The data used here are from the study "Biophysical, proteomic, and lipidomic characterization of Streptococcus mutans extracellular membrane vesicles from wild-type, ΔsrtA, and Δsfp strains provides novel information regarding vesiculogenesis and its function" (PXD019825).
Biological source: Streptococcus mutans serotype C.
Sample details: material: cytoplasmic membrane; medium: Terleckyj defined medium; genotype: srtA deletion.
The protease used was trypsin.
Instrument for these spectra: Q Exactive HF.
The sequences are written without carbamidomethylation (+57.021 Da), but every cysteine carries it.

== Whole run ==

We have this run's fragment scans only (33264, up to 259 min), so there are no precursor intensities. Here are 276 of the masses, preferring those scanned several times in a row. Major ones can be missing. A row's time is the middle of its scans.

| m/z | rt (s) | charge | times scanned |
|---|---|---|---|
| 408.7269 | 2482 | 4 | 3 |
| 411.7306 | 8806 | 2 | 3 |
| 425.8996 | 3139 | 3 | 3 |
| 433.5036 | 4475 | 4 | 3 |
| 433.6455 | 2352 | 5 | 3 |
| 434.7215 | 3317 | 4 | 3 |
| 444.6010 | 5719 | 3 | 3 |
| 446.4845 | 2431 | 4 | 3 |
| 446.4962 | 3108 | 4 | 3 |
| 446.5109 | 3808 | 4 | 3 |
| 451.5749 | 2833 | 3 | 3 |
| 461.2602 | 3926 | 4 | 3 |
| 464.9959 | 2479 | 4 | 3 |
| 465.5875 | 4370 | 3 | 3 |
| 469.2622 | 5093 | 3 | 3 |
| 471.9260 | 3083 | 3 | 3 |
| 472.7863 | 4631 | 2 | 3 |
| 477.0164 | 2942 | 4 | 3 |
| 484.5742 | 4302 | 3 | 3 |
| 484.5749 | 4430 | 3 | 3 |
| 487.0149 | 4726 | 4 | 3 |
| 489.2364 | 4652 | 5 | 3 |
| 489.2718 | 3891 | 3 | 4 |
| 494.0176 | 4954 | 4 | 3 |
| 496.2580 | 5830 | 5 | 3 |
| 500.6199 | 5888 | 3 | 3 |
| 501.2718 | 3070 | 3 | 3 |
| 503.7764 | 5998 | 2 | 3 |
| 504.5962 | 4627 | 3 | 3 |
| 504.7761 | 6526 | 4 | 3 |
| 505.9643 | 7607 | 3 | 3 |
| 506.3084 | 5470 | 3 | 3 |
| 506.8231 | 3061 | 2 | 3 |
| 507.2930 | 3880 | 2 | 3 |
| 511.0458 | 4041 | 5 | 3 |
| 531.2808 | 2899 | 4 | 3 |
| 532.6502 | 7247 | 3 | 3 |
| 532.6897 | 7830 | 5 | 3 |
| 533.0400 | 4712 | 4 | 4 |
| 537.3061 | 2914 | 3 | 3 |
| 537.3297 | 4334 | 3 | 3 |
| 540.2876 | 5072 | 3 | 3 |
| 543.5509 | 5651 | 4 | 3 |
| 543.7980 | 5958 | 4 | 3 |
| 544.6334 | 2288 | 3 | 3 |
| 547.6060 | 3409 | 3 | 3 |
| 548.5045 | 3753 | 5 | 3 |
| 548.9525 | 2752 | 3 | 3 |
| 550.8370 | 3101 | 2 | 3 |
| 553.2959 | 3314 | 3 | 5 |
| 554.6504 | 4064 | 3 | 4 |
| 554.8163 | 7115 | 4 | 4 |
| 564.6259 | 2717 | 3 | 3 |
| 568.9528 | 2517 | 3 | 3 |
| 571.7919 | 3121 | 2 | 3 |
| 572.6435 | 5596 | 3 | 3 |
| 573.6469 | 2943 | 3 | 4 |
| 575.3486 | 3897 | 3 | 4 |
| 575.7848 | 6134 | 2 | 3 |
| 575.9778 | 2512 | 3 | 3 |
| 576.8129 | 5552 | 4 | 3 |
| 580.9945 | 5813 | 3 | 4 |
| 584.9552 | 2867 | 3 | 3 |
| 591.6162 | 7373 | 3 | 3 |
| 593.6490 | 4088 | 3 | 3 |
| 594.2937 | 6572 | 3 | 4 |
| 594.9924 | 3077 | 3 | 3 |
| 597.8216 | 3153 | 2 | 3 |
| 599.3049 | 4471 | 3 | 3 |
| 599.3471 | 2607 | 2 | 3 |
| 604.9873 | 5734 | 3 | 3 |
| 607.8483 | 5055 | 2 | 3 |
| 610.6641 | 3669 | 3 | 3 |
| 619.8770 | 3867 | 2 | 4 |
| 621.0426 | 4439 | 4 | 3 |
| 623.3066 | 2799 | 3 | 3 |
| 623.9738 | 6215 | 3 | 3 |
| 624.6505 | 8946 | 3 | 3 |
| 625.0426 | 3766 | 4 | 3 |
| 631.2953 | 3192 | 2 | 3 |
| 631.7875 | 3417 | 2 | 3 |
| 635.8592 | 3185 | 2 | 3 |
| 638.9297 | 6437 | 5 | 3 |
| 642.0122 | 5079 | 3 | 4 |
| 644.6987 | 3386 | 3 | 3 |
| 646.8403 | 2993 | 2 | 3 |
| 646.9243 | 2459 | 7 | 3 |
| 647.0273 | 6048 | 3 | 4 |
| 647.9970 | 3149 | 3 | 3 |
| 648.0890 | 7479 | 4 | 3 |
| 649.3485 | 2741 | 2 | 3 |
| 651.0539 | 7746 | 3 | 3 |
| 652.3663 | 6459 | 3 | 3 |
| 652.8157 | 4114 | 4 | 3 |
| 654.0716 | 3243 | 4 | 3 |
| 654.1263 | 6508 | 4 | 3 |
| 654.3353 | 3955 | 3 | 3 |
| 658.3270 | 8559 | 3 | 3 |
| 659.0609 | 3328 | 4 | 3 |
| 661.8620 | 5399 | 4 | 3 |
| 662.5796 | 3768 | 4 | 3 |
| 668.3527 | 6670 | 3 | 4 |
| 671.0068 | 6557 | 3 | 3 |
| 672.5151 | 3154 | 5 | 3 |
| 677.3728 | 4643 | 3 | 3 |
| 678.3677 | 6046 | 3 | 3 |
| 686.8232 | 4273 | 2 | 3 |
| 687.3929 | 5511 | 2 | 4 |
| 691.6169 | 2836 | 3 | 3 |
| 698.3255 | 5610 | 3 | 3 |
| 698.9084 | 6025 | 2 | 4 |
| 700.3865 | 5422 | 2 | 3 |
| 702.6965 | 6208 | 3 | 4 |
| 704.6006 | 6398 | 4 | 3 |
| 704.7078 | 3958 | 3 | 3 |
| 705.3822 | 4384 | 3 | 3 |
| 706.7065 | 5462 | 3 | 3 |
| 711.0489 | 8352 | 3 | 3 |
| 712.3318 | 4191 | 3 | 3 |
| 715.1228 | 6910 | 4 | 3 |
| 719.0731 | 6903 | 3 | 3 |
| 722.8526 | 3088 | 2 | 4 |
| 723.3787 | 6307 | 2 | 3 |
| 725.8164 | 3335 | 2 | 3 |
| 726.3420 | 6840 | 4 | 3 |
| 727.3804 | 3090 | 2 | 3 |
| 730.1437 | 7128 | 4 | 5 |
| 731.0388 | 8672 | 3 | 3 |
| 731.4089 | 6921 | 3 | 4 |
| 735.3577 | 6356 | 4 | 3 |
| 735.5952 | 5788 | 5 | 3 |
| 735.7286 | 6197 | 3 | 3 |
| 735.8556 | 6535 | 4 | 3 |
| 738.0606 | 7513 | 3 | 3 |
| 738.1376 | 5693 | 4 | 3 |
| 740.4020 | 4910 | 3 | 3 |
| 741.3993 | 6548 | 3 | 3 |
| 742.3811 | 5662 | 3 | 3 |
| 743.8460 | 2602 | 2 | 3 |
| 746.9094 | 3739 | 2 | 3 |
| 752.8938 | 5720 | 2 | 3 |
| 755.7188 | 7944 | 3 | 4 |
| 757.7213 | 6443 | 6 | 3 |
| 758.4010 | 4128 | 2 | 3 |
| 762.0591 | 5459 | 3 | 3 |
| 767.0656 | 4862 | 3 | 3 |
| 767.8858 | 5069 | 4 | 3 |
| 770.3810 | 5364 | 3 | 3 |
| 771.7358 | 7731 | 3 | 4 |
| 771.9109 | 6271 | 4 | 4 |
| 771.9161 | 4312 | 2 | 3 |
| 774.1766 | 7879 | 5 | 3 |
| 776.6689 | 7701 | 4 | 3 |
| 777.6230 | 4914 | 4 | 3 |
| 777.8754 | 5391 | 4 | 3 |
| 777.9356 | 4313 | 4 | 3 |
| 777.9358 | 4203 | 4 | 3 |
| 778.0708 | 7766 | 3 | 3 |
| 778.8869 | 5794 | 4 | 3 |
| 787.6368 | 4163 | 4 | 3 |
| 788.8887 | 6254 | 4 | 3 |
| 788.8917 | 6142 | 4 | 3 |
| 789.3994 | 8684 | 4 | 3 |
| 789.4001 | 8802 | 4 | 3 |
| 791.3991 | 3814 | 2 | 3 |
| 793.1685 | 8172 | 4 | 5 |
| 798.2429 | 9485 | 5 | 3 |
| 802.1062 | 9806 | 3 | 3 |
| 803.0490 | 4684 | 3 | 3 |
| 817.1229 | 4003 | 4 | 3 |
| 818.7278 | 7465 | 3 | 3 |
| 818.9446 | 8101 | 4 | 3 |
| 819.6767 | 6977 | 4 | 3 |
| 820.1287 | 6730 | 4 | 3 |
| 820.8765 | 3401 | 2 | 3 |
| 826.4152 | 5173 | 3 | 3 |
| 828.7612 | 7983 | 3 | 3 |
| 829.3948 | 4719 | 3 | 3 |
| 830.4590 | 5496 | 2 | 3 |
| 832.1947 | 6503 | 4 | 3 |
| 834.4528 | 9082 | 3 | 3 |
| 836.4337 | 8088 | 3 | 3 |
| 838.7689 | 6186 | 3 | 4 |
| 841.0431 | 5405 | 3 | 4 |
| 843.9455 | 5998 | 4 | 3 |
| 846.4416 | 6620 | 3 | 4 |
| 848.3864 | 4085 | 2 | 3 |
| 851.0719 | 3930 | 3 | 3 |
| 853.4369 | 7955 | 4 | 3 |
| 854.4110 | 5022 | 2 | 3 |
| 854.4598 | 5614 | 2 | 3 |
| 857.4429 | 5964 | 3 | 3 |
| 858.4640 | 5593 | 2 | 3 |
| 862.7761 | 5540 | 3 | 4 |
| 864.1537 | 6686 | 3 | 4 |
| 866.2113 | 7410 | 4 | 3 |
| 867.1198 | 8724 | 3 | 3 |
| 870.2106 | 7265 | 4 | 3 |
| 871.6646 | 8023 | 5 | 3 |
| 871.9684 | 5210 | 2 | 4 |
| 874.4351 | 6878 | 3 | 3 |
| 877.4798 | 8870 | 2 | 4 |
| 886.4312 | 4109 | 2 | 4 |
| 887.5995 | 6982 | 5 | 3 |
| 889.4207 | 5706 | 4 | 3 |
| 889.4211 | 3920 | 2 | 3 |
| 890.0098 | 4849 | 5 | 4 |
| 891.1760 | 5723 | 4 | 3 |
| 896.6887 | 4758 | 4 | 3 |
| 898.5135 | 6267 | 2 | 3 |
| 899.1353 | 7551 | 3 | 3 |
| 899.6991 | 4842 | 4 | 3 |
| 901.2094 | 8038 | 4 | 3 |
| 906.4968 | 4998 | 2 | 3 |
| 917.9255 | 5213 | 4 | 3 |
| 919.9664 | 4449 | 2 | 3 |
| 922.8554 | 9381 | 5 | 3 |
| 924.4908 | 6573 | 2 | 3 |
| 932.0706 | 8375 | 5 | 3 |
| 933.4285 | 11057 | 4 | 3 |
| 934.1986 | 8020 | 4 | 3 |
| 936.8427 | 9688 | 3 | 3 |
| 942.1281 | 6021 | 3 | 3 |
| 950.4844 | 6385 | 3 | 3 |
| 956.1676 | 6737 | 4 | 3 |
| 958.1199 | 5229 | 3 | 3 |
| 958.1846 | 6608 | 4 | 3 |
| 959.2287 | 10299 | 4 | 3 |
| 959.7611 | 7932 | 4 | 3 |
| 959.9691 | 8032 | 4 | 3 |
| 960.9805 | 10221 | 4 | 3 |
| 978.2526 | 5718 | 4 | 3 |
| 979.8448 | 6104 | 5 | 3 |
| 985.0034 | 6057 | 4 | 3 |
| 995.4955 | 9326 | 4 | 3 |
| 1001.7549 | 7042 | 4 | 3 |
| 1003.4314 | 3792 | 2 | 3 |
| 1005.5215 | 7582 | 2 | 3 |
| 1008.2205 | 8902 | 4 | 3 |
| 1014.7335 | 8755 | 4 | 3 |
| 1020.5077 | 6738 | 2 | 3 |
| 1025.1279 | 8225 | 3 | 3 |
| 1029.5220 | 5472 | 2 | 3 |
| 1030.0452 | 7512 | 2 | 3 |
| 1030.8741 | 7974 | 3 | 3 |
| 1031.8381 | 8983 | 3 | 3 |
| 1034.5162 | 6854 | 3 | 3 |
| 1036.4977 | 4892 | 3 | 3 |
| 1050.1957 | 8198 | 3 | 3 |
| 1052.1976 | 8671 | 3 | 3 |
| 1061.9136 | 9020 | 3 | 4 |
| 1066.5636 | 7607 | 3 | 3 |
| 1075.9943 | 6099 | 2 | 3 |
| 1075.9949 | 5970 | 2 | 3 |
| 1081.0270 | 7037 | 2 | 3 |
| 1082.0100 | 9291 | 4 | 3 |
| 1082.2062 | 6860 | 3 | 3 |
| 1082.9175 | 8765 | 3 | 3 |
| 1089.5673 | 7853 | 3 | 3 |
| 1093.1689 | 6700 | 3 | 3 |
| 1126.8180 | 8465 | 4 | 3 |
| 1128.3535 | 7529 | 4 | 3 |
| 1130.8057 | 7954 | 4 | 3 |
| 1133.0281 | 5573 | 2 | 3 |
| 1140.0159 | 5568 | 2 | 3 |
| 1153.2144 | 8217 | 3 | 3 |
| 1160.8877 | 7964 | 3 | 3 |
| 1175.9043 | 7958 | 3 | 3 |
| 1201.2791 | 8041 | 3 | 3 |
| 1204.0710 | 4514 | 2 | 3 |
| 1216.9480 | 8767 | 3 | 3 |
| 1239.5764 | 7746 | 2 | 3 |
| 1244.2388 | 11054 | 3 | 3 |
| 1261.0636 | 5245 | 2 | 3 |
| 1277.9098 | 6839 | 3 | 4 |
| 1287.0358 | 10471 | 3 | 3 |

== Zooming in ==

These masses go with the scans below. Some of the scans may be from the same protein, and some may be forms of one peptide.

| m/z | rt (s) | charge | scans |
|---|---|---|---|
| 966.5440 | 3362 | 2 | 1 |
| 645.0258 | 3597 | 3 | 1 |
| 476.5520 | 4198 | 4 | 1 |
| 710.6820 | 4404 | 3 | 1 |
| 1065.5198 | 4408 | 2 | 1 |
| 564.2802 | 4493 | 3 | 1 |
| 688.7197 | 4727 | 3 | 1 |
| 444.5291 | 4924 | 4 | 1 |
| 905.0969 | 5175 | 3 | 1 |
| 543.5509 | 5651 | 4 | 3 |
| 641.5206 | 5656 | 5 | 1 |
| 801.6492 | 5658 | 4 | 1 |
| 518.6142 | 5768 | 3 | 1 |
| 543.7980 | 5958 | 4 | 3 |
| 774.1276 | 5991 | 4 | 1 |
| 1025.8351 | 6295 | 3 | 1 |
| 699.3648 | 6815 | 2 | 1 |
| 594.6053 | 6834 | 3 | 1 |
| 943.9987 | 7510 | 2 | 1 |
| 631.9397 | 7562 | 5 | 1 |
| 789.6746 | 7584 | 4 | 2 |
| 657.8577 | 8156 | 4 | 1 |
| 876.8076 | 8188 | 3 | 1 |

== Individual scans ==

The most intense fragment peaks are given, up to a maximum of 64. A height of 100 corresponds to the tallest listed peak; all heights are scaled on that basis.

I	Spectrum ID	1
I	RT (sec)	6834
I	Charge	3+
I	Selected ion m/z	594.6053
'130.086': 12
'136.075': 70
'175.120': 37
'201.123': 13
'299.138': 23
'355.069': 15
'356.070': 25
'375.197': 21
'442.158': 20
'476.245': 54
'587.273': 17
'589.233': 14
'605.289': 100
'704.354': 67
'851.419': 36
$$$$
Annotated peaks:
| m/z | ion |
|---|---|
| 175.120 | y1+ +R |
| 375.197 | y3+ +AE |
| 476.245 | y4+ +T |
| 605.289 | y5+ +Q(+0.98) |
| 704.354 | y6+ +V |
| 851.419 | y7+ +F |
| 442.158 | b3+ +YYD |
| 589.233 | b4+ +F |
| 587.273 | y5-H2O+ |
| 299.138 | a2+ |
| 136.075 | immonium Y |
Interpretation: YYDFVDQFVQ(+0.98)TAER (99%)

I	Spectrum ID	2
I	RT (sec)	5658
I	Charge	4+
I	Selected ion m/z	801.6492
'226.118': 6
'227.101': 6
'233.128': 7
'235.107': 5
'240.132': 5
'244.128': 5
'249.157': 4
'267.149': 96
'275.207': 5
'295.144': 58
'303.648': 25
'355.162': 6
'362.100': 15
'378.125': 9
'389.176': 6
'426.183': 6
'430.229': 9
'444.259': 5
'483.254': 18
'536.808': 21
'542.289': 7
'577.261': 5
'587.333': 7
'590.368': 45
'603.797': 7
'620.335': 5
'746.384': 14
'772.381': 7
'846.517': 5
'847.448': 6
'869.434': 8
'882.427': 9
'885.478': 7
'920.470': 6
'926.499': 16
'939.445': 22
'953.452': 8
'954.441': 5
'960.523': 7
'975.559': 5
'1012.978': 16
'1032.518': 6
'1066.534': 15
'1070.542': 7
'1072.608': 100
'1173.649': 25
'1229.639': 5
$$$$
Annotated peaks:
| m/z | ion |
|---|---|
| 275.207 | y2+ +KK |
| 590.368 | y5+ +PFA |
| 846.517 | y7+ +QK |
| 975.559 | y8+ +E |
| 1072.608 | y9+ +P |
| 536.808 | y9++ |
| 1173.649 | y10+ +T |
| 587.333 | y10++ |
| 939.445 | y16++ |
| 1012.978 | y17++ +F |
| 295.144 | b2+ +FF |
| 426.183 | b3+ +M |
| 953.452 | b8+ |
| 1066.534 | b9+ +L |
| 267.149 | a2+ |
| 227.101 | internal-PE |
| 244.128 | internal-DK |
| 355.162 | internal-PEQ |
| 362.100 | internal-DDM |
| 378.125 | internal-FDD |
| 444.259 | internal-KPFA |
| 483.254 | internal-PEQK |
Interpretation: FFMVDKQGLLFDDMDDLTPEQKPFAKK (90%)

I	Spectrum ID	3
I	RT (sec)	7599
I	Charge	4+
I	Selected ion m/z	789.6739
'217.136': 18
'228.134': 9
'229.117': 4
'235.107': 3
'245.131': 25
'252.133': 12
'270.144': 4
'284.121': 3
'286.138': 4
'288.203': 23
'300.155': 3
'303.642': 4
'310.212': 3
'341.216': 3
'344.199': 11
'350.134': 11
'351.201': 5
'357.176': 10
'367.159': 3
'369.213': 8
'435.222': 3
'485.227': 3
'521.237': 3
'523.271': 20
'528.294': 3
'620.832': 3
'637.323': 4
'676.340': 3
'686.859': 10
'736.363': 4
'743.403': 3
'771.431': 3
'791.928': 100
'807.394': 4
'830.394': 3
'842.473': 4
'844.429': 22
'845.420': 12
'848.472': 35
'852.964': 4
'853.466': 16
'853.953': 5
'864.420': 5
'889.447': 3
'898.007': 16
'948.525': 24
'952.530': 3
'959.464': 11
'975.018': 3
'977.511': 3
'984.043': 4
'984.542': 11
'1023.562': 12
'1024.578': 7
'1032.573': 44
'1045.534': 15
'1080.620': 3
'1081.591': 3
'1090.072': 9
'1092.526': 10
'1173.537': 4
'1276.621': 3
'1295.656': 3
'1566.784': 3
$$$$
Annotated peaks:
| m/z | ion |
|---|---|
| 288.203 | y2+ +LR |
| 1045.534 | y9+ |
| 523.271 | y9++ |
| 637.323 | y11++ +ID |
| 686.859 | y12++ +V |
| 743.403 | y13++ +L |
| 791.928 | y14++ +P |
| 528.294 | y14+++ |
| 848.472 | y15++ +L |
| 898.007 | y16++ +V |
| 948.525 | y17++ +T |
| 984.043 | y18++ +A |
| 1032.573 | y19++ +P |
| 1090.072 | y20++ +D |
| 245.131 | b2+ +LM |
| 344.199 | b3+ +V |
| 736.363 | b7+ |
| 807.394 | b8+ +A |
| 864.420 | b9+ +G |
| 977.511 | b10+ +I |
| 1092.526 | b11+ +D |
| 1023.562 | y19-H2O++ |
| 217.136 | a2+ |
| 229.117 | internal-ID |
| 252.133 | internal-PAT-H2O |
| 270.144 | internal-PAT |
| 284.121 | internal-DPA |
| 286.138 | internal-GID |
| 300.155 | internal-IDA |
| 310.212 | internal-VLP |
| 357.176 | internal-AGID |
| 369.213 | internal-PATV |
Interpretation: LMVYTGAAGIDPATVLPLVIDAGTNREELR (99%)
Further peaks fit a co-eluting peptide: LNLKLDGVINIDVDPACLVER, 3+, precursor 789.43. Ions: b2+ 228.134, b3+ 341.216, y5+ 676.340, y7+ 844.429, y8+ 959.464

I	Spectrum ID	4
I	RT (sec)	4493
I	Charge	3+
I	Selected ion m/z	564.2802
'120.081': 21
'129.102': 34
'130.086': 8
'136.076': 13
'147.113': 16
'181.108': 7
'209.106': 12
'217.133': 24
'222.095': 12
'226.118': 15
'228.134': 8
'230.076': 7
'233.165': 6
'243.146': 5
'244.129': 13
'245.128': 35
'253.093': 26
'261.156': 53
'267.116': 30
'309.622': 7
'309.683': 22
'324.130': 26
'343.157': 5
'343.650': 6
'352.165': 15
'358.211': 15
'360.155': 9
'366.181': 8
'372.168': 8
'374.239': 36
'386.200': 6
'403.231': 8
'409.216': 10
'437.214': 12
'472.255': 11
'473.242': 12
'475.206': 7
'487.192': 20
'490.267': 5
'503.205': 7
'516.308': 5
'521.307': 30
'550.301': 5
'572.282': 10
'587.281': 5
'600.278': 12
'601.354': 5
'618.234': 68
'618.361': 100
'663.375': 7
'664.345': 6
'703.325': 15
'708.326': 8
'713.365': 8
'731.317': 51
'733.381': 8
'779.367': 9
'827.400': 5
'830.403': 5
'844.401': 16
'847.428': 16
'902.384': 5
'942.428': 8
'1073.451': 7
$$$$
Annotated peaks:
| m/z | ion |
|---|---|
| 147.113 | y1+ +K |
| 261.156 | y2+ +N |
| 374.239 | y3+ +L |
| 521.307 | y4+ +F |
| 618.361 | y5+ +P |
| 309.683 | y5++ |
| 733.381 | y6+ +D |
| 847.428 | y7+ +N |
| 503.205 | b4+ |
| 618.234 | b5+ +D |
| 309.622 | b5++ |
| 731.317 | b6+ +I |
| 844.401 | b7+ +L |
| 129.102 | y1-H2O+ |
| 130.086 | y1-NH3+ |
| 243.146 | y2-H2O+ |
| 244.129 | y2-NH3+ |
| 830.403 | y7-NH3+ |
| 267.116 | a2+ |
| 703.325 | a6+ |
| 217.133 | internal-PF-CO |
| 228.134 | internal-LN |
| 230.076 | internal-ND |
| 245.128 | internal-PF |
| 253.093 | internal-HD |
| 324.130 | internal-AHD |
| 358.211 | internal-PFL |
| 360.155 | internal-DPF |
| 372.168 | internal-YAH |
| 437.214 | internal-AHDI |
| 472.255 | internal-PFLN |
| 473.242 | internal-DPFL |
| 487.192 | internal-YAHD |
| 120.081 | immonium F |
| 136.076 | immonium Y |
Interpretation: MYAHDILNDPFLNK (99%)

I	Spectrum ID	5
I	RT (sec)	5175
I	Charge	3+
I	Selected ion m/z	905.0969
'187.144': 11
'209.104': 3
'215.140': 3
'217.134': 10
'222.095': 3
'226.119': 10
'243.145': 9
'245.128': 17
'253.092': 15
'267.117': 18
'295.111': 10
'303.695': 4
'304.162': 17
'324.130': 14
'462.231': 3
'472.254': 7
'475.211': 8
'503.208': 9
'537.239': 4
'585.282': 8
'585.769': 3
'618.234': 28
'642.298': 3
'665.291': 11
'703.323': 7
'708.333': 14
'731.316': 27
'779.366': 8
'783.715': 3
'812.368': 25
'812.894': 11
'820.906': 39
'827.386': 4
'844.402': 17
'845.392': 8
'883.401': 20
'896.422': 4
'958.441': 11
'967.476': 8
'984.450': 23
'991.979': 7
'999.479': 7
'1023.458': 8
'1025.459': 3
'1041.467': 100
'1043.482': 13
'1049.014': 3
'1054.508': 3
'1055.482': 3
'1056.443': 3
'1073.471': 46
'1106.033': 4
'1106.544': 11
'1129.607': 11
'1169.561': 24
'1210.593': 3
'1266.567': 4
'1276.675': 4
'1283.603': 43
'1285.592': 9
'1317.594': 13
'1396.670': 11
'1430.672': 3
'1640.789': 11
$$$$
Relative to scan 4, this peptide measures about 1022.45 Da heavier. The peaks in common include scan 4's b4+, b5+, b6+ and b7+. Moved by the same mass, divided by the ion's charge: scan 4's y1+ to 1169.561 (y10+ here), y2+ to 1283.603 (y11+ here), y3+ to 1396.670 (y12+ here), y5+ to 1640.789 (y14+ here), y5++ to 820.906 (y14++ here).
Annotated peaks:
| m/z | ion |
|---|---|
| 304.162 | y2+ +ER |
| 665.291 | y5+ +TME |
| 812.368 | y6+ +F |
| 883.401 | y7+ +A |
| 984.450 | y8+ +T |
| 1041.467 | y9+ +G |
| 1169.561 | y10+ +K |
| 585.282 | y10++ |
| 1283.603 | y11+ +N |
| 642.298 | y11++ |
| 1396.670 | y12+ +L |
| 1640.789 | y14+ +PF |
| 820.906 | y14++ |
| 991.979 | y17++ +LND |
| 1106.033 | y19++ +DI |
| 295.111 | b2+ +MY |
| 503.208 | b4+ +AH |
| 618.234 | b5+ +D |
| 731.316 | b6+ +I |
| 844.402 | b7+ +L |
| 958.441 | b8+ +N |
| 1073.471 | b9+ +D |
| 537.239 | b9++ |
| 585.769 | b10++ +P |
| 1317.594 | b11+ +F |
| 1430.672 | b12+ +L |
| 1023.458 | y9-H2O+ |
| 1266.567 | y11-NH3+ |
| 1056.443 | b9-NH3+ |
| 267.117 | a2+ |
| 475.211 | a4+ |
| 703.323 | a6+ |
| 209.104 | internal-AH |
| 217.134 | internal-PF-CO |
| 243.145 | internal-NK |
| 245.128 | internal-PF |
| 253.092 | internal-HD |
| 324.130 | internal-AHD |
| 472.254 | internal-PFLN |
Interpretation: MYAHDILNDPFLNKGTAFTMEER (99%)

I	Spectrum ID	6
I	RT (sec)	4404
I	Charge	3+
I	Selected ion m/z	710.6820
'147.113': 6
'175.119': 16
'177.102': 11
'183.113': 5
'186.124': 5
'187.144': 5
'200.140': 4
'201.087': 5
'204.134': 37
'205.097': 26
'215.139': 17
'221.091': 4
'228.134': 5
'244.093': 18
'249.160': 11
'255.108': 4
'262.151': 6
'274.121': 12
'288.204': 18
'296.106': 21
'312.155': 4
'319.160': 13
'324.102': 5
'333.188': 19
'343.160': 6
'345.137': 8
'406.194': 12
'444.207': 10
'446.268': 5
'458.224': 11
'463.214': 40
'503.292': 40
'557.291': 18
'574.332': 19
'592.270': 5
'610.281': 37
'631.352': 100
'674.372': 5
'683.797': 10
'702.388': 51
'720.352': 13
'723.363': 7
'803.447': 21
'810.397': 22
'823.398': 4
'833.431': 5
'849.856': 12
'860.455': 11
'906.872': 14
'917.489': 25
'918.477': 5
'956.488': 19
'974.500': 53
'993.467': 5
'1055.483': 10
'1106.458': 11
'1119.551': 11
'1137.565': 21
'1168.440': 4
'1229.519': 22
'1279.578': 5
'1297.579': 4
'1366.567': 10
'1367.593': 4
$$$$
Annotated peaks:
| m/z | ion |
|---|---|
| 175.119 | y1+ +R |
| 262.151 | y2+ +S |
| 333.188 | y3+ +A |
| 446.268 | y4+ +I |
| 503.292 | y5+ +G |
| 574.332 | y6+ +A |
| 631.352 | y7+ +G |
| 702.388 | y8+ +A |
| 803.447 | y9+ +T |
| 860.455 | y10+ +G |
| 917.489 | y11+ +G |
| 974.500 | y12+ +G |
| 1137.565 | y13+ +Y |
| 1297.579 | y14+ +C |
| 215.139 | b2+ +LT |
| 458.224 | b4+ +DQ |
| 557.291 | b5+ +V |
| 720.352 | b6+ +Y |
| 833.431 | b7+ +L |
| 993.467 | b8+ +C |
| 956.488 | y12-H2O+ |
| 1119.551 | y13-H2O+ |
| 1279.578 | y14-H2O+ |
| 312.155 | b3-H2O+ |
| 187.144 | a2+ |
| 200.140 | internal-QV-CO |
| 221.091 | internal-YG |
| 228.134 | internal-QV |
| 244.093 | internal-DQ |
| 274.121 | internal-LC |
| 296.106 | internal-CY-CO |
| 324.102 | internal-CY |
| 343.160 | internal-DQV |
| 345.137 | internal-TDQ |
| 444.207 | internal-TDQV |
Interpretation: LTDQVYLCYGGGTAGAGIASR (99%)

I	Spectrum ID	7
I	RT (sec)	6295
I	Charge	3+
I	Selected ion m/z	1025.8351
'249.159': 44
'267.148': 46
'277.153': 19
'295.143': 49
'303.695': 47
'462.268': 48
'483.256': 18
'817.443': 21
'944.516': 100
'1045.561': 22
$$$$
Compared with scan 2, this peptide measures about 128.08 Da lighter. Recurring here: that scan's b2+. Shifted by that mass: that scan's y9+ to 944.516 (y8+ here), y10+ to 1045.561 (y9+ here).
Annotated peaks:
| m/z | ion |
|---|---|
| 462.268 | y4+ |
| 944.516 | y8+ |
| 1045.561 | y9+ +T |
| 295.143 | b2+ +FF |
| 267.148 | a2+ |
| 483.256 | internal-PEQK |
Interpretation: FFMVDKQGLLFDDMDDLTPEQKPFAK (60%)

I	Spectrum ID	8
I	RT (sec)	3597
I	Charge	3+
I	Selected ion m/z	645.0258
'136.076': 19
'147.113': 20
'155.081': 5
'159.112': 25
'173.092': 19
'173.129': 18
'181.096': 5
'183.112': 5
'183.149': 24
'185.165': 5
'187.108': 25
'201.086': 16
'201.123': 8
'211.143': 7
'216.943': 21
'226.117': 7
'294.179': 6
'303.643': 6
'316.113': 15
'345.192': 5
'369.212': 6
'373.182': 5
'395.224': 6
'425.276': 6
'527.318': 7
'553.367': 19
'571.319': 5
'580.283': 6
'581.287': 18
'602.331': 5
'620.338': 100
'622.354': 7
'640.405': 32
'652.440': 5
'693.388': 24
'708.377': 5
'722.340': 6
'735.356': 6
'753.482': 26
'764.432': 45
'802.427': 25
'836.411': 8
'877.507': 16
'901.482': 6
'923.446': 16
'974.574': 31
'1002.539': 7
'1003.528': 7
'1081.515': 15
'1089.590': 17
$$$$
Annotated peaks:
| m/z | ion |
|---|---|
| 147.113 | y1+ +K |
| 395.224 | y3+ +FT |
| 620.338 | y6+ +PGA |
| 735.356 | y7+ +N(+0.98) |
| 836.411 | y8+ +T |
| 923.446 | y9+ +S |
| 1081.515 | y11+ +GT |
| 201.123 | b2+ +TV |
| 527.318 | b5+ +KPT |
| 640.405 | b6+ +I |
| 753.482 | b7+ +L |
| 602.331 | y6-H2O+ |
| 183.112 | b2-H2O+ |
| 173.129 | a2+ |
| 226.117 | internal-PGA |
| 425.276 | internal-PTIL |
Interpretation: TVKPTILVGTSTN(+0.98)PGAFTK (98%)

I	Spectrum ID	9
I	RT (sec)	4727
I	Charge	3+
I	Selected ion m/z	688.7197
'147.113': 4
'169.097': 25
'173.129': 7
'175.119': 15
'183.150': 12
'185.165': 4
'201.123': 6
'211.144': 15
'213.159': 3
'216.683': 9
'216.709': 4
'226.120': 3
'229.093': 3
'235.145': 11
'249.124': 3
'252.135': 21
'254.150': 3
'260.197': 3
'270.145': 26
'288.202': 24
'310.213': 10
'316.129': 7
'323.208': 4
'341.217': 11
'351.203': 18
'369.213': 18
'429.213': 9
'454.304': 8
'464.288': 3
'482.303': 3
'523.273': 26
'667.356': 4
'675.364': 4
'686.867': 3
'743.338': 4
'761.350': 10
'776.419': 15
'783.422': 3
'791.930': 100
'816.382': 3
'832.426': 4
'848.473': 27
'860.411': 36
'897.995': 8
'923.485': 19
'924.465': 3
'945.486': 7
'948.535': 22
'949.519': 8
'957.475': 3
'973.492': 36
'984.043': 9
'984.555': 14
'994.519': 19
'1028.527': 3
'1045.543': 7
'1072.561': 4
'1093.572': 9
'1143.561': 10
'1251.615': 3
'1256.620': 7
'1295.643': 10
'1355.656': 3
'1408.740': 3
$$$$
Compared with scan 3, the neutral mass is about 1091.53 Da lighter. Recurring here: scan 3's y2+, y9+, y9++, y12++, y14++, y15++, y17++ and y18++.
Annotated peaks:
| m/z | ion |
|---|---|
| 175.119 | y1+ +R |
| 288.202 | y2+ +L |
| 1045.543 | y9+ |
| 523.273 | y9++ |
| 686.867 | y12++ +VID |
| 791.930 | y14++ +PL |
| 848.473 | y15++ +L |
| 948.535 | y17++ +TV |
| 984.043 | y18++ +A |
| 169.097 | b2+ +PA |
| 270.145 | b3+ +T |
| 369.213 | b4+ +V |
| 957.475 | y8-NH3+ |
| 1256.620 | y11-NH3+ |
| 783.422 | y14-NH3++ |
| 252.135 | b3-H2O+ |
| 351.203 | b4-H2O+ |
| 464.288 | b5-H2O+ |
| 341.217 | a4+ |
| 173.129 | internal-TV-CO |
| 183.150 | internal-LP-CO |
| 185.165 | internal-VL-CO |
| 201.123 | internal-TV |
| 211.144 | internal-LP |
| 213.159 | internal-VL |
| 310.213 | internal-VLP |
Interpretation: PATVLPLVIDAGTNREELR (99%)

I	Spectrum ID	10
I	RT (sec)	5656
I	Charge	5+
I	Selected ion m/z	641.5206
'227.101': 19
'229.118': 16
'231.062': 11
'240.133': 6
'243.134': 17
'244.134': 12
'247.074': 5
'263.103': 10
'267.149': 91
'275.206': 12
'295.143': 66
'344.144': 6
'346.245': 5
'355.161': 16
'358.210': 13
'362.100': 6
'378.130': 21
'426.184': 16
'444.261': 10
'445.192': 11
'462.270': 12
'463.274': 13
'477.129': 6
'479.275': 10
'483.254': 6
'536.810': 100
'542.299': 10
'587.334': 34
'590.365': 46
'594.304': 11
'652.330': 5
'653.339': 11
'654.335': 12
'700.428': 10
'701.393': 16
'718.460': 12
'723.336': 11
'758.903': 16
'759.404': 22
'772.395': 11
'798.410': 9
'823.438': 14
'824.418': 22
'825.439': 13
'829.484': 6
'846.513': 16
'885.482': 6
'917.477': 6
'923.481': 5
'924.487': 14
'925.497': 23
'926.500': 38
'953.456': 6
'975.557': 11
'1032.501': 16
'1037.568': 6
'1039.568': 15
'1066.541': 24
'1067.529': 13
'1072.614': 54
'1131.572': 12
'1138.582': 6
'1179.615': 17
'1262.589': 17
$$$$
Same neutral mass as scan 2, in a different charge state and at about the same time. Shared peaks include scan 2's b9+, y2+, y5+, y7+, y8+, y9+, y9++ and y10++.
Annotated peaks:
| m/z | ion |
|---|---|
| 275.206 | y2+ +KK |
| 346.245 | y3+ +A |
| 590.365 | y5+ +PF |
| 718.460 | y6+ +K |
| 846.513 | y7+ +Q |
| 975.557 | y8+ +E |
| 1072.614 | y9+ +P |
| 536.810 | y9++ |
| 358.210 | y9+++ |
| 587.334 | y10++ +T |
| 701.393 | y12++ +DL |
| 758.903 | y13++ +D |
| 824.418 | y14++ +M |
| 295.143 | b2+ +FF |
| 426.184 | b3+ +M |
| 953.456 | b8+ |
| 1066.541 | b9+ +L |
| 1179.615 | b10+ +L |
| 829.484 | y7-NH3+ |
| 479.275 | y8-H2O++ |
| 267.149 | a2+ |
| 227.101 | internal-PE |
| 229.118 | internal-DL |
| 231.062 | internal-DD |
| 247.074 | internal-DM |
| 263.103 | internal-FD |
| 344.144 | internal-DDL |
| 355.161 | internal-PEQ |
| 362.100 | internal-DDM |
| 378.130 | internal-FDD |
| 444.261 | internal-KPFA |
| 445.192 | internal-DDLT |
| 477.129 | internal-DDMD |
| 483.254 | internal-PEQK |
| 759.404 | y13++ 13C |
Interpretation: FFMVDKQGLLFDDMDDLTPEQKPFAKK (99%)

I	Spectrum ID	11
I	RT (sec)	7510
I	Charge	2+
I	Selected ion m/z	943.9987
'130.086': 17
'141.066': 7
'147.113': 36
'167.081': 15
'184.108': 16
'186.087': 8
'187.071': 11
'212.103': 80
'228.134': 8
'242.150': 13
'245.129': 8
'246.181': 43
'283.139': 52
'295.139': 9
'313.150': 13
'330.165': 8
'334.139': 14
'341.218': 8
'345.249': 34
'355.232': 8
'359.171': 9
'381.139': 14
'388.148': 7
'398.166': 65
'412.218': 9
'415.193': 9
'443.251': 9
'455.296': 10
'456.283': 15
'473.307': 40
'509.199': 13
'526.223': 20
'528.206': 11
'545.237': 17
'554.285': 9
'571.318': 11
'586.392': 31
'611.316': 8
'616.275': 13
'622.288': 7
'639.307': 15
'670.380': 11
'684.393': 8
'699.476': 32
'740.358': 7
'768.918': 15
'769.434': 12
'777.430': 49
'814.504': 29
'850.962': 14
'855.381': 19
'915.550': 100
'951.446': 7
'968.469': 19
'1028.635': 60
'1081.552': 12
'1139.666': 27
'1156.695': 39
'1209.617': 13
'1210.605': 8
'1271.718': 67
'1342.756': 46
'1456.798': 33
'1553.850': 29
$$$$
Annotated peaks:
| m/z | ion |
|---|---|
| 147.113 | y1+ +K |
| 246.181 | y2+ +V |
| 345.249 | y3+ +V |
| 473.307 | y4+ +Q |
| 586.392 | y5+ +L |
| 699.476 | y6+ +L |
| 814.504 | y7+ +D |
| 915.550 | y8+ +T |
| 1028.635 | y9+ +L |
| 1156.695 | y10+ +Q |
| 1271.718 | y11+ +D |
| 1342.756 | y12+ +A |
| 1456.798 | y13+ +N |
| 1553.850 | y14+ +P |
| 777.430 | y14++ |
| 850.962 | y15++ +F |
| 187.071 | b2+ +AD |
| 334.139 | b3+ +F |
| 545.237 | b5+ +PN |
| 616.275 | b6+ +A |
| 130.086 | y1-NH3+ |
| 455.296 | y4-H2O+ |
| 456.283 | y4-NH3+ |
| 1139.666 | y10-NH3+ |
| 768.918 | y14-NH3++ |
| 528.206 | b5-NH3+ |
| 184.108 | internal-PN-CO |
| 186.087 | internal-NA |
| 212.103 | internal-PN |
| 228.134 | internal-QV |
| 242.150 | internal-QL |
| 245.129 | internal-FP |
| 283.139 | internal-PNA |
| 330.165 | internal-LTD |
| 341.218 | internal-LQV |
| 355.232 | internal-LLQ |
| 359.171 | internal-FPN |
| 398.166 | internal-PNAD |
| 443.251 | internal-LTDL |
| 526.223 | internal-PNADQ |
| 639.307 | internal-PNADQL |
Interpretation: ADFPNADQLTDLLQVVK (99%)

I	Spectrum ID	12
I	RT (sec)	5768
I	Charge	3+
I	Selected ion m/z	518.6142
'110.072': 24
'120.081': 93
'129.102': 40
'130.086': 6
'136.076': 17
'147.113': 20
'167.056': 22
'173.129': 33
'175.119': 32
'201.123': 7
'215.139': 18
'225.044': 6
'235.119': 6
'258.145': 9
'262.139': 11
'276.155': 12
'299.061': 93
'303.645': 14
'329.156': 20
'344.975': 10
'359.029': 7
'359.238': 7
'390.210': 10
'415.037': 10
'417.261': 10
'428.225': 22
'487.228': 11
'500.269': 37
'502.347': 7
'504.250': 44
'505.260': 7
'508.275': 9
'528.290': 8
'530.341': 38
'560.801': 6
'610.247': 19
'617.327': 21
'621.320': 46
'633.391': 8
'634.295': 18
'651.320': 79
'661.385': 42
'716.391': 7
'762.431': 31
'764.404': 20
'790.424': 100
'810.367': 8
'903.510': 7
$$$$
Annotated peaks:
| m/z | ion |
|---|---|
| 175.119 | y1+ +R |
| 390.210 | y3+ +TN |
| 504.250 | y4+ +N |
| 651.320 | y5+ +F |
| 764.404 | y6+ +I |
| 417.261 | b3+ +RLF |
| 530.341 | b4+ +L |
| 661.385 | b5+ +M |
| 790.424 | b6+ +E |
| 903.510 | b7+ +I |
| 487.228 | y4-NH3+ |
| 634.295 | y5-NH3+ |
| 502.347 | a4+ |
| 633.391 | a5+ |
| 762.431 | a6+ |
| 120.081 | immonium F |
Interpretation: RLFLMEIFNTNR (99%)

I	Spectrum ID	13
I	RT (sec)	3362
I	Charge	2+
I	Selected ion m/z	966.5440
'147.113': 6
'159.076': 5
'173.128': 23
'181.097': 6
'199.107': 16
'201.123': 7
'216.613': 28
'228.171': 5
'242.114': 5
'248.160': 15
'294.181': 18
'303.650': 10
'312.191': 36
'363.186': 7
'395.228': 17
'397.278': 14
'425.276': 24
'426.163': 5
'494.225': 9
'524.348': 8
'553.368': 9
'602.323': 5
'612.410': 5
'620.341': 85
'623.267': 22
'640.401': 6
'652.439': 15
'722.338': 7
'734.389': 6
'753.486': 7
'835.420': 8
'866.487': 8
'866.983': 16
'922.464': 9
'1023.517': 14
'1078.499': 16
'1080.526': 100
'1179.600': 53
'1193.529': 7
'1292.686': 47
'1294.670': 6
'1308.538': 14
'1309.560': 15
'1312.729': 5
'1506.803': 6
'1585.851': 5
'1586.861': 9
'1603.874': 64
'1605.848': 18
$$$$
Relative to scan 8, this peptide measures about 0.98 Da lighter. The peaks in common include that scan's b2+, b6+, b7+, y1+, y3+ and y6+. Moved by the same mass: that scan's y7+ to 734.389, y8+ to 835.420, y9+ to 922.464, y11+ to 1080.526.
Annotated peaks:
| m/z | ion |
|---|---|
| 147.113 | y1+ +K |
| 248.160 | y2+ +T |
| 395.228 | y3+ +F |
| 620.341 | y6+ +PGA |
| 734.389 | y7+ +N |
| 835.420 | y8+ +T |
| 922.464 | y9+ +S |
| 1023.517 | y10+ +T |
| 1080.526 | y11+ +G |
| 1179.600 | y12+ +V |
| 1292.686 | y13+ +L |
| 1506.803 | y15+ +TI |
| 1603.874 | y16+ +P |
| 866.487 | y17++ +K |
| 201.123 | b2+ +TV |
| 640.401 | b6+ |
| 753.486 | b7+ +L |
| 602.323 | y6-H2O+ |
| 1585.851 | y16-H2O+ |
| 1586.861 | y16-NH3+ |
| 312.191 | b3-NH3+ |
| 173.128 | a2+ |
| 612.410 | a6+ |
| 181.097 | internal-PT-H2O |
| 199.107 | internal-PT |
| 228.171 | internal-VK |
| 425.276 | internal-PTIL |
| 524.348 | internal-PTILV |
| 866.983 | y17++ 13C |
Interpretation: TVKPTILVGTSTNPGAFTK (99%)
Further peaks fit a co-eluting peptide: TGTSNYDDNELVEMSEK, 2+, precursor 966.41. Ions: b2+ 159.076, y3+ 363.186, y4+ 494.225, y5+ 623.267, y6+ 722.338, y10+ 1193.529, b12+ 1309.560

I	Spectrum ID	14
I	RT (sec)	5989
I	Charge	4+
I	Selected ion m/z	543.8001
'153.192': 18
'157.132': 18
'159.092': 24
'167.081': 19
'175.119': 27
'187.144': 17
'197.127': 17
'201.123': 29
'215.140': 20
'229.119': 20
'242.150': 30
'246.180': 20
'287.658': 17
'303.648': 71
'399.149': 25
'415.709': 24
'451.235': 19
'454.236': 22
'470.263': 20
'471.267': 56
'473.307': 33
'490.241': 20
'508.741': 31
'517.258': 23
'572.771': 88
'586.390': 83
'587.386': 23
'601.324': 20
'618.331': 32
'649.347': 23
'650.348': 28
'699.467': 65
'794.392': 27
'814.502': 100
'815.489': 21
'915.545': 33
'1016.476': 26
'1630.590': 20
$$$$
Compared with scan 11, the neutral mass is about 285.19 Da heavier. Shared peaks include that scan's y2+, y4+, y5+, y6+, y7+ and y8+.
Annotated peaks:
| m/z | ion |
|---|---|
| 246.180 | y2+ +VK |
| 473.307 | y4+ +QV |
| 586.390 | y5+ +L |
| 699.467 | y6+ +L |
| 814.502 | y7+ +D |
| 915.545 | y8+ +T |
| 471.267 | b4+ |
| 618.331 | b5+ +F |
| 415.709 | b7++ +PN(+0.98) |
| 451.235 | b8++ +A |
| 1016.476 | b9+ +D |
| 508.741 | b9++ |
| 572.771 | b10++ +Q |
| 454.236 | b4-NH3+ |
| 187.144 | internal-LT-CO |
| 197.127 | internal-LT-H2O |
| 201.123 | internal-DL-CO |
| 215.140 | internal-LT |
| 229.119 | internal-DL |
| 242.150 | internal-QL |
| 399.149 | internal-PN(+0.98)AD |
| 470.263 | internal-DLLQ |
| 490.241 | internal-RADF |
Interpretation: KRADFPN(+0.98)ADQLTDLLQVVK (95%)

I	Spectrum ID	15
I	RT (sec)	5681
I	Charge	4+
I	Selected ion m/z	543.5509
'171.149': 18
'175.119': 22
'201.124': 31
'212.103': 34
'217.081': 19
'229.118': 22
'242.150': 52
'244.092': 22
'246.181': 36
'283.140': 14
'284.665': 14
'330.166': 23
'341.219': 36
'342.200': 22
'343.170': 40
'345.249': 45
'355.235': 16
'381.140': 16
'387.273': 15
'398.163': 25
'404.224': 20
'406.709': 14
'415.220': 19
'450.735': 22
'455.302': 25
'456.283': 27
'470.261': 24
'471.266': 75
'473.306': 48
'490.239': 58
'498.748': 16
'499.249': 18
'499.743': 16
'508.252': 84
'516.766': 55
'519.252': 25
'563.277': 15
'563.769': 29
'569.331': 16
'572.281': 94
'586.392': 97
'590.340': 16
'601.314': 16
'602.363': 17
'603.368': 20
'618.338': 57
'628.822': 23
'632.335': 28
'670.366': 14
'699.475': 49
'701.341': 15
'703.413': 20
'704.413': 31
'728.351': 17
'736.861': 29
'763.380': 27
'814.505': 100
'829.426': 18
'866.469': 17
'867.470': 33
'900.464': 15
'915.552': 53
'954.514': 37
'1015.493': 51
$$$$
Against scan 14, the neutral mass is about 1.00 Da lighter. The peaks in common include that scan's b4+, b5+, y2+, y4+, y5+, y6+, y7+ and y8+. Moved by the same mass, divided by the ion's charge: scan 14's b7++ to 415.220, b8++ to 450.735, b9+ to 1015.493, b9++ to 508.252, b10++ to 572.281.
Annotated peaks:
| m/z | ion |
|---|---|
| 246.181 | y2+ +VK |
| 345.249 | y3+ +V |
| 473.306 | y4+ +Q |
| 586.392 | y5+ +L |
| 699.475 | y6+ +L |
| 814.505 | y7+ +D |
| 915.552 | y8+ +T |
| 471.266 | b4+ |
| 618.338 | b5+ +F |
| 829.426 | b7+ +PN |
| 415.220 | b7++ |
| 900.464 | b8+ +A |
| 450.735 | b8++ |
| 1015.493 | b9+ +D |
| 508.252 | b9++ |
| 572.281 | b10++ +Q |
| 628.822 | b11++ +L |
| 736.861 | b13++ +TD |
| 456.283 | y4-NH3+ |
| 601.314 | b5-NH3+ |
| 406.709 | b7-NH3++ |
| 499.249 | b9-H2O++ |
| 499.743 | b9-NH3++ |
| 563.277 | b10-H2O++ |
| 563.769 | b10-NH3++ |
| 728.351 | b13-NH3++ |
| 954.514 | b17-H2O++ |
| 590.340 | a5+ |
| 201.124 | internal-DL-CO |
| 212.103 | internal-PN |
| 217.081 | internal-TD |
| 229.118 | internal-DL |
| 242.150 | internal-QL |
| 244.092 | internal-DQ |
| 283.140 | internal-PNA |
| 330.166 | internal-LTD |
| 341.219 | internal-LQV |
| 342.200 | internal-DLL |
| 343.170 | internal-RAD |
| 355.235 | internal-LLQ |
| 470.261 | internal-DLLQ |
| 490.239 | internal-RADF |
Interpretation: KRADFPNADQLTDLLQVVK (99%)

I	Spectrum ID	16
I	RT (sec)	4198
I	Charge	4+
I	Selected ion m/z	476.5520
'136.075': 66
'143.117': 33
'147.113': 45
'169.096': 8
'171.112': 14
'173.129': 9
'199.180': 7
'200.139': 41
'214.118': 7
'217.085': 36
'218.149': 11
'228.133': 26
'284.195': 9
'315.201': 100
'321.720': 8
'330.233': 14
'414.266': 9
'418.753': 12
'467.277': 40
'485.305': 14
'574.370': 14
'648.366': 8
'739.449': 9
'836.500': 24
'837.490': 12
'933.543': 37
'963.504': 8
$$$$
Annotated peaks:
| m/z | ion |
|---|---|
| 147.113 | y1+ +K |
| 739.449 | y6+ |
| 836.500 | y7+ +P |
| 418.753 | y7++ |
| 933.543 | y8+ +P |
| 467.277 | y8++ |
| 574.370 | b5+ |
| 284.195 | internal-GLI |
Interpretation: KKFGLIGLLPPHIQTLK (90%)

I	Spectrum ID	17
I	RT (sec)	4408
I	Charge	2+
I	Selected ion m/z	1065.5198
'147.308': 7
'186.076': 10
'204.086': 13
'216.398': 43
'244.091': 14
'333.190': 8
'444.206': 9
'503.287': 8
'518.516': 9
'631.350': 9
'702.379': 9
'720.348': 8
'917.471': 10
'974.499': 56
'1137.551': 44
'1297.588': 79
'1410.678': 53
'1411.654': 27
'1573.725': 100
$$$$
Same neutral mass as scan 6, in a different charge state and at about the same time. Shared peaks include scan 6's y3+, y5+, y7+, y8+, y11+, y12+, y13+ and y14+.
Annotated peaks:
| m/z | ion |
|---|---|
| 333.190 | y3+ +ASR |
| 503.287 | y5+ +GI |
| 631.350 | y7+ +GA |
| 702.379 | y8+ +A |
| 917.471 | y11+ +GGT |
| 974.499 | y12+ +G |
| 1137.551 | y13+ +Y |
| 1297.588 | y14+ +C |
| 1410.678 | y15+ +L |
| 1573.725 | y16+ +Y |
| 720.348 | b6+ |
| 244.091 | internal-DQ |
| 444.206 | internal-TDQV |
Interpretation: LTDQVYLCYGGGTAGAGIASR (99%)

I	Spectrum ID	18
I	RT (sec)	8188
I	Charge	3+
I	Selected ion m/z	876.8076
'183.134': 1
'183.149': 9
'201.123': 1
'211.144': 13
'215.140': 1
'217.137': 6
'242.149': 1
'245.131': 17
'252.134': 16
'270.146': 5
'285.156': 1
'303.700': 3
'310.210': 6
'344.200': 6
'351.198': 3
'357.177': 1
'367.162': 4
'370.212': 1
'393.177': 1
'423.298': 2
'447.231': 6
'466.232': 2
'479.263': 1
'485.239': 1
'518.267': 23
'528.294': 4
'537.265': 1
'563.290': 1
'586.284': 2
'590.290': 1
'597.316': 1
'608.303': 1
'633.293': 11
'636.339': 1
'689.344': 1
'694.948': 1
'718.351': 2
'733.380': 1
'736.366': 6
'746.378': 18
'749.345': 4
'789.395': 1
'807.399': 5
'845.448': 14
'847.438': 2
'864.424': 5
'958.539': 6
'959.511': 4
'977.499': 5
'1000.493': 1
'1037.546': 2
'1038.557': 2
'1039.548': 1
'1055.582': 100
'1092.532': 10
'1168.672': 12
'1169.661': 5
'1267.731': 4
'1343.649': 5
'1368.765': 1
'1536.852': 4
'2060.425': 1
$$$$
Relative to scan 3, the neutral mass is about 527.27 Da lighter. Shared peaks include scan 3's b2+, b3+, b7+, b8+, b9+, b10+ and b11+. Shifted by that mass, divided by the ion's charge: that scan's y9+ to 518.267 (y5+ here), y14++ to 528.294 (y10++ here).
Annotated peaks:
| m/z | ion |
|---|---|
| 447.231 | y4+ |
| 518.267 | y5+ +A |
| 633.293 | y6+ +D |
| 746.378 | y7+ +I |
| 845.448 | y8+ +V |
| 958.539 | y9+ +L |
| 1055.582 | y10+ +P |
| 528.294 | y10++ |
| 1168.672 | y11+ +L |
| 1267.731 | y12+ +V |
| 1368.765 | y13+ +T |
| 1536.852 | y15+ +PA |
| 245.131 | b2+ +LM |
| 344.200 | b3+ +V |
| 608.303 | b5+ +YT |
| 736.366 | b7+ +GA |
| 807.399 | b8+ +A |
| 864.424 | b9+ +G |
| 977.499 | b10+ +I |
| 1092.532 | b11+ +D |
| 1038.557 | y10-NH3+ |
| 590.290 | b5-H2O+ |
| 718.351 | b7-H2O+ |
| 789.395 | b8-H2O+ |
| 959.511 | b10-H2O+ |
| 1343.649 | b14-H2O+ |
| 217.137 | a2+ |
| 183.149 | internal-LP-CO |
| 201.123 | internal-TV |
| 211.144 | internal-LP |
| 242.149 | internal-AGI |
| 252.134 | internal-PAT-H2O |
| 270.146 | internal-PAT |
| 310.210 | internal-VLP |
| 357.177 | internal-AGID |
| 393.177 | internal-YTGA |
| 423.298 | internal-VLPL |
Interpretation: LMVYTGAAGIDPATVLPLVIDAGTNR (99%)

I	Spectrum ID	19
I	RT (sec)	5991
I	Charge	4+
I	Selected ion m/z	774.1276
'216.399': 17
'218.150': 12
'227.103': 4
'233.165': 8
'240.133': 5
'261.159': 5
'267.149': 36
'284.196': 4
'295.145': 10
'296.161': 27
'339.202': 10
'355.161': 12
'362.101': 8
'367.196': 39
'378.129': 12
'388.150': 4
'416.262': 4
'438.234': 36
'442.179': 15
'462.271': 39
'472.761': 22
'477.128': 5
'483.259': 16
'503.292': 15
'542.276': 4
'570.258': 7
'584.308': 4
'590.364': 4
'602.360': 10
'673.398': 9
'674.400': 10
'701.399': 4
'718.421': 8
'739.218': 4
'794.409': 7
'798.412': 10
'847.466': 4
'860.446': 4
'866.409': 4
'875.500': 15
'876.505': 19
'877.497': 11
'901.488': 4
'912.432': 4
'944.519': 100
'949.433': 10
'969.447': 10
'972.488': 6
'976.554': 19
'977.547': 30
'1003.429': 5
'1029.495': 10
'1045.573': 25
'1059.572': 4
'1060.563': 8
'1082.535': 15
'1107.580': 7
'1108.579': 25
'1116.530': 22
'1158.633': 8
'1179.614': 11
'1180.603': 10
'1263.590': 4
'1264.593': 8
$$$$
Annotated peaks:
| m/z | ion |
|---|---|
| 218.150 | y2+ +AK |
| 462.271 | y4+ +PF |
| 590.364 | y5+ +K |
| 718.421 | y6+ +Q |
| 847.466 | y7+ +E |
| 944.519 | y8+ +P |
| 472.761 | y8++ |
| 1045.573 | y9+ +T |
| 295.145 | b2+ +FF |
| 442.179 | b3+ +M(+15.99) |
| 912.432 | b7+ |
| 969.447 | b8+ +G |
| 1082.535 | b9+ +L |
| 701.399 | y6-NH3+ |
| 866.409 | y15-H2O++ |
| 267.149 | a2+ |
| 284.196 | internal-GLL |
| 355.161 | internal-PEQ |
| 362.101 | internal-DDM |
| 378.129 | internal-FDD |
| 477.128 | internal-DDMD |
Interpretation: FFM(+15.99)VDKQGLLFDDMDDLTPEQKPFAK at M+2 (99%)

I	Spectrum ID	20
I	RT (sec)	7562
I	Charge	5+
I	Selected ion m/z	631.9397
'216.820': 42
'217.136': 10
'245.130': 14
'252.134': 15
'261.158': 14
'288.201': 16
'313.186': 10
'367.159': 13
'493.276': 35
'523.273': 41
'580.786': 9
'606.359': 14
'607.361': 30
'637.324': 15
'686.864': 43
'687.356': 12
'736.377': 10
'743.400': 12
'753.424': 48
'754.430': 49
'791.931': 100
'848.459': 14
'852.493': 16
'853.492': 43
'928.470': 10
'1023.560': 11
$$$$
Same neutral mass as scan 3, in a different charge state. Recurring here: that scan's b7+, y2+, y9++, y11++, y12++, y13++, y14++ and y15++.
Annotated peaks:
| m/z | ion |
|---|---|
| 288.201 | y2+ +LR |
| 523.273 | y9++ |
| 580.786 | y10++ +D |
| 637.324 | y11++ +I |
| 686.864 | y12++ +V |
| 743.400 | y13++ +L |
| 791.931 | y14++ +P |
| 848.459 | y15++ +L |
| 245.130 | b2+ +LM |
| 736.377 | b7+ |
| 1023.560 | y19-H2O++ |
| 217.136 | a2+ |
| 313.186 | internal-AAGI |
Interpretation: LMVYTGAAGIDPATVLPLVIDAGTNREELR (90%)

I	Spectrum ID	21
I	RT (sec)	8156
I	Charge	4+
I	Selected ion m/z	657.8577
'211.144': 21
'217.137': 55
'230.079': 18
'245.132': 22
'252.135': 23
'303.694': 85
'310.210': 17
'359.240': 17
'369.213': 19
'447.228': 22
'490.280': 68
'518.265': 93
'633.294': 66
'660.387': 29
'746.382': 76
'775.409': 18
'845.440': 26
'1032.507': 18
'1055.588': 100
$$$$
Same neutral mass as scan 18, at another charge. Shared peaks include scan 18's b2+, y4+, y5+, y6+, y7+, y8+ and y10+.
Annotated peaks:
| m/z | ion |
|---|---|
| 447.228 | y4+ |
| 518.265 | y5+ +A |
| 633.294 | y6+ +D |
| 746.382 | y7+ +I |
| 845.440 | y8+ +V |
| 1055.588 | y10+ +PL |
| 245.132 | b2+ +LM |
| 217.137 | a2+ |
| 211.144 | internal-LP |
| 310.210 | internal-VLP |
| 369.213 | internal-PATV |
Interpretation: LMVYTGAAGIDPATVLPLVIDAGTNR (90%)

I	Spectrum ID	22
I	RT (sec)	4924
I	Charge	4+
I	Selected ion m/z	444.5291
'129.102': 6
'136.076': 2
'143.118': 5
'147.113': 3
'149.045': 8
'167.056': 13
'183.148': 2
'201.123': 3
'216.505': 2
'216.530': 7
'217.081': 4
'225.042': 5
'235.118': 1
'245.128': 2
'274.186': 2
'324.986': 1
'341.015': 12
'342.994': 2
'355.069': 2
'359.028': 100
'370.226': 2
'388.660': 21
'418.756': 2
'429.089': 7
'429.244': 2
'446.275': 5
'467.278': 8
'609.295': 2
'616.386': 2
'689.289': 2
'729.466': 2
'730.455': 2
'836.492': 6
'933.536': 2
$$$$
Against scan 16, the neutral mass is about 128.09 Da lighter. The peaks in common include scan 16's y1+, y7+, y7++, y8+ and y8++. Shifted by that mass: that scan's b5+ to 446.275 (b4+ here).
Annotated peaks:
| m/z | ion |
|---|---|
| 147.113 | y1+ +K |
| 370.226 | y6++ |
| 836.492 | y7+ +P |
| 418.756 | y7++ |
| 933.536 | y8+ +P |
| 467.278 | y8++ |
| 446.275 | b4+ |
| 616.386 | b6+ +IG |
| 729.466 | b7+ +L |
| 129.102 | y1-H2O+ |
| 429.244 | b4-NH3+ |
Interpretation: KFGLIGLLPPHIQTLK (90%)

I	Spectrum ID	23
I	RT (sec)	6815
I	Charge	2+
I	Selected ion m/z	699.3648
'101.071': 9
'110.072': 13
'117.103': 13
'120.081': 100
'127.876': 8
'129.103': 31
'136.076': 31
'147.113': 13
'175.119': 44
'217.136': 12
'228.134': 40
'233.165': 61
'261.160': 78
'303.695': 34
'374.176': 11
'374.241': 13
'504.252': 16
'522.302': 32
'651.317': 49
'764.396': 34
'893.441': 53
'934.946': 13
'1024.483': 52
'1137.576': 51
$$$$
Compared with scan 12, this peptide measures about 156.11 Da lighter. Shared peaks include that scan's y1+, y4+, y5+ and y6+. Moved by the same mass: scan 12's b3+ to 261.160 (b2+ here), b4+ to 374.241 (b3+ here).
Annotated peaks:
| m/z | ion |
|---|---|
| 175.119 | y1+ +R |
| 504.252 | y4+ +NTN |
| 651.317 | y5+ +F |
| 764.396 | y6+ +I |
| 893.441 | y7+ +E |
| 1024.483 | y8+ +M |
| 1137.576 | y9+ +L |
| 261.160 | b2+ +LF |
| 374.241 | b3+ +L |
| 233.165 | a2+ |
| 374.176 | internal-LME |
| 120.081 | immonium F |
Interpretation: LFLMEIFNTNR (99%)

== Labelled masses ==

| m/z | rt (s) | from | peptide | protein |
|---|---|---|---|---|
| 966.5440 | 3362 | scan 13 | TVKPTILVGTSTNPGAFTK | Malolactic enzyme (A0AAX1K1Q5) |
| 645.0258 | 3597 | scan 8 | TVKPTILVGTSTN(+0.98)PGAFTK | Malolactic enzyme (A0AAX1K1Q5) |
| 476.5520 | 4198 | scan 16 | KKFGLIGLLPPHIQTLK | Malolactic enzyme (A0AAX1K1Q5) |
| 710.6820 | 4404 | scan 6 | LTDQVYLCYGGGTAGAGIASR | Malolactic enzyme (A0AAX1K1Q5) |
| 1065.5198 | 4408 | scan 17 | LTDQVYLCYGGGTAGAGIASR | Malolactic enzyme (A0AAX1K1Q5) |
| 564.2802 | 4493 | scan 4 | MYAHDILNDPFLNK | Malolactic enzyme (A0AAX1K1Q5) |
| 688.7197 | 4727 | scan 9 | PATVLPLVIDAGTNREELR | Malolactic enzyme (A0AAX1K1Q5) |
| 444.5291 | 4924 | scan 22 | KFGLIGLLPPHIQTLK | Malolactic enzyme (A0AAX1K1Q5) |
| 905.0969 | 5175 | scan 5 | MYAHDILNDPFLNKGTAFTMEER | Malolactic enzyme (A0AAX1K1Q5) |
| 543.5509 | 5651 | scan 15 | KRADFPNADQLTDLLQVVK | Malolactic enzyme (A0AAX1K1Q5) |
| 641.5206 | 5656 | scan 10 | FFMVDKQGLLFDDMDDLTPEQKPFAKK | Malolactic enzyme (A0AAX1K1Q5) |
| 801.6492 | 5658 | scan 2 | FFMVDKQGLLFDDMDDLTPEQKPFAKK | Malolactic enzyme (A0AAX1K1Q5) |
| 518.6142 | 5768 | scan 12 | RLFLMEIFNTNR | Malolactic enzyme (A0AAX1K1Q5) |
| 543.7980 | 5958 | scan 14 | KRADFPN(+0.98)ADQLTDLLQVVK | Malolactic enzyme (A0AAX1K1Q5) |
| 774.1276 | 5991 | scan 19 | FFM(+15.99)VDKQGLLFDDMDDLTPEQKPFAK at M+2 | Malolactic enzyme (A0AAX1K1Q5) |
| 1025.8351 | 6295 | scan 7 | FFMVDKQGLLFDDMDDLTPEQKPFAK (uncertain) | Malolactic enzyme (A0AAX1K1Q5), if the peptide is right |
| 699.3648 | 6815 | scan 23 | LFLMEIFNTNR | Malolactic enzyme (A0AAX1K1Q5) |
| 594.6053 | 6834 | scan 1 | YYDFVDQFVQ(+0.98)TAER | Malolactic enzyme (A0AAX1K1Q5) |
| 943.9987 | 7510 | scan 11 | ADFPNADQLTDLLQVVK | Malolactic enzyme (A0AAX1K1Q5) |
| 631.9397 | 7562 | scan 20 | LMVYTGAAGIDPATVLPLVIDAGTNREELR | Malolactic enzyme (A0AAX1K1Q5) |
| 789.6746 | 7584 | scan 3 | LMVYTGAAGIDPATVLPLVIDAGTNREELR | Malolactic enzyme (A0AAX1K1Q5) |
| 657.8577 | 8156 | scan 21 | LMVYTGAAGIDPATVLPLVIDAGTNR | Malolactic enzyme (A0AAX1K1Q5) |
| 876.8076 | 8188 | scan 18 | LMVYTGAAGIDPATVLPLVIDAGTNR | Malolactic enzyme (A0AAX1K1Q5) |

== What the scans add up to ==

- Scans 1, 2, 3, 4, 5, 6, 8, 9, 10, 11, 12, 13, 14, 15, 16, 17, 18, 19, 20, 21, 22 and 23: 16 peptides of Malolactic enzyme (IGS65_008360, A0AAX1K1Q5). These scans cover residues 1-40, 60-71, 164-193, 211-224, 281-301 and 320-383 of its 540 residues. Scan 7 may belong here too.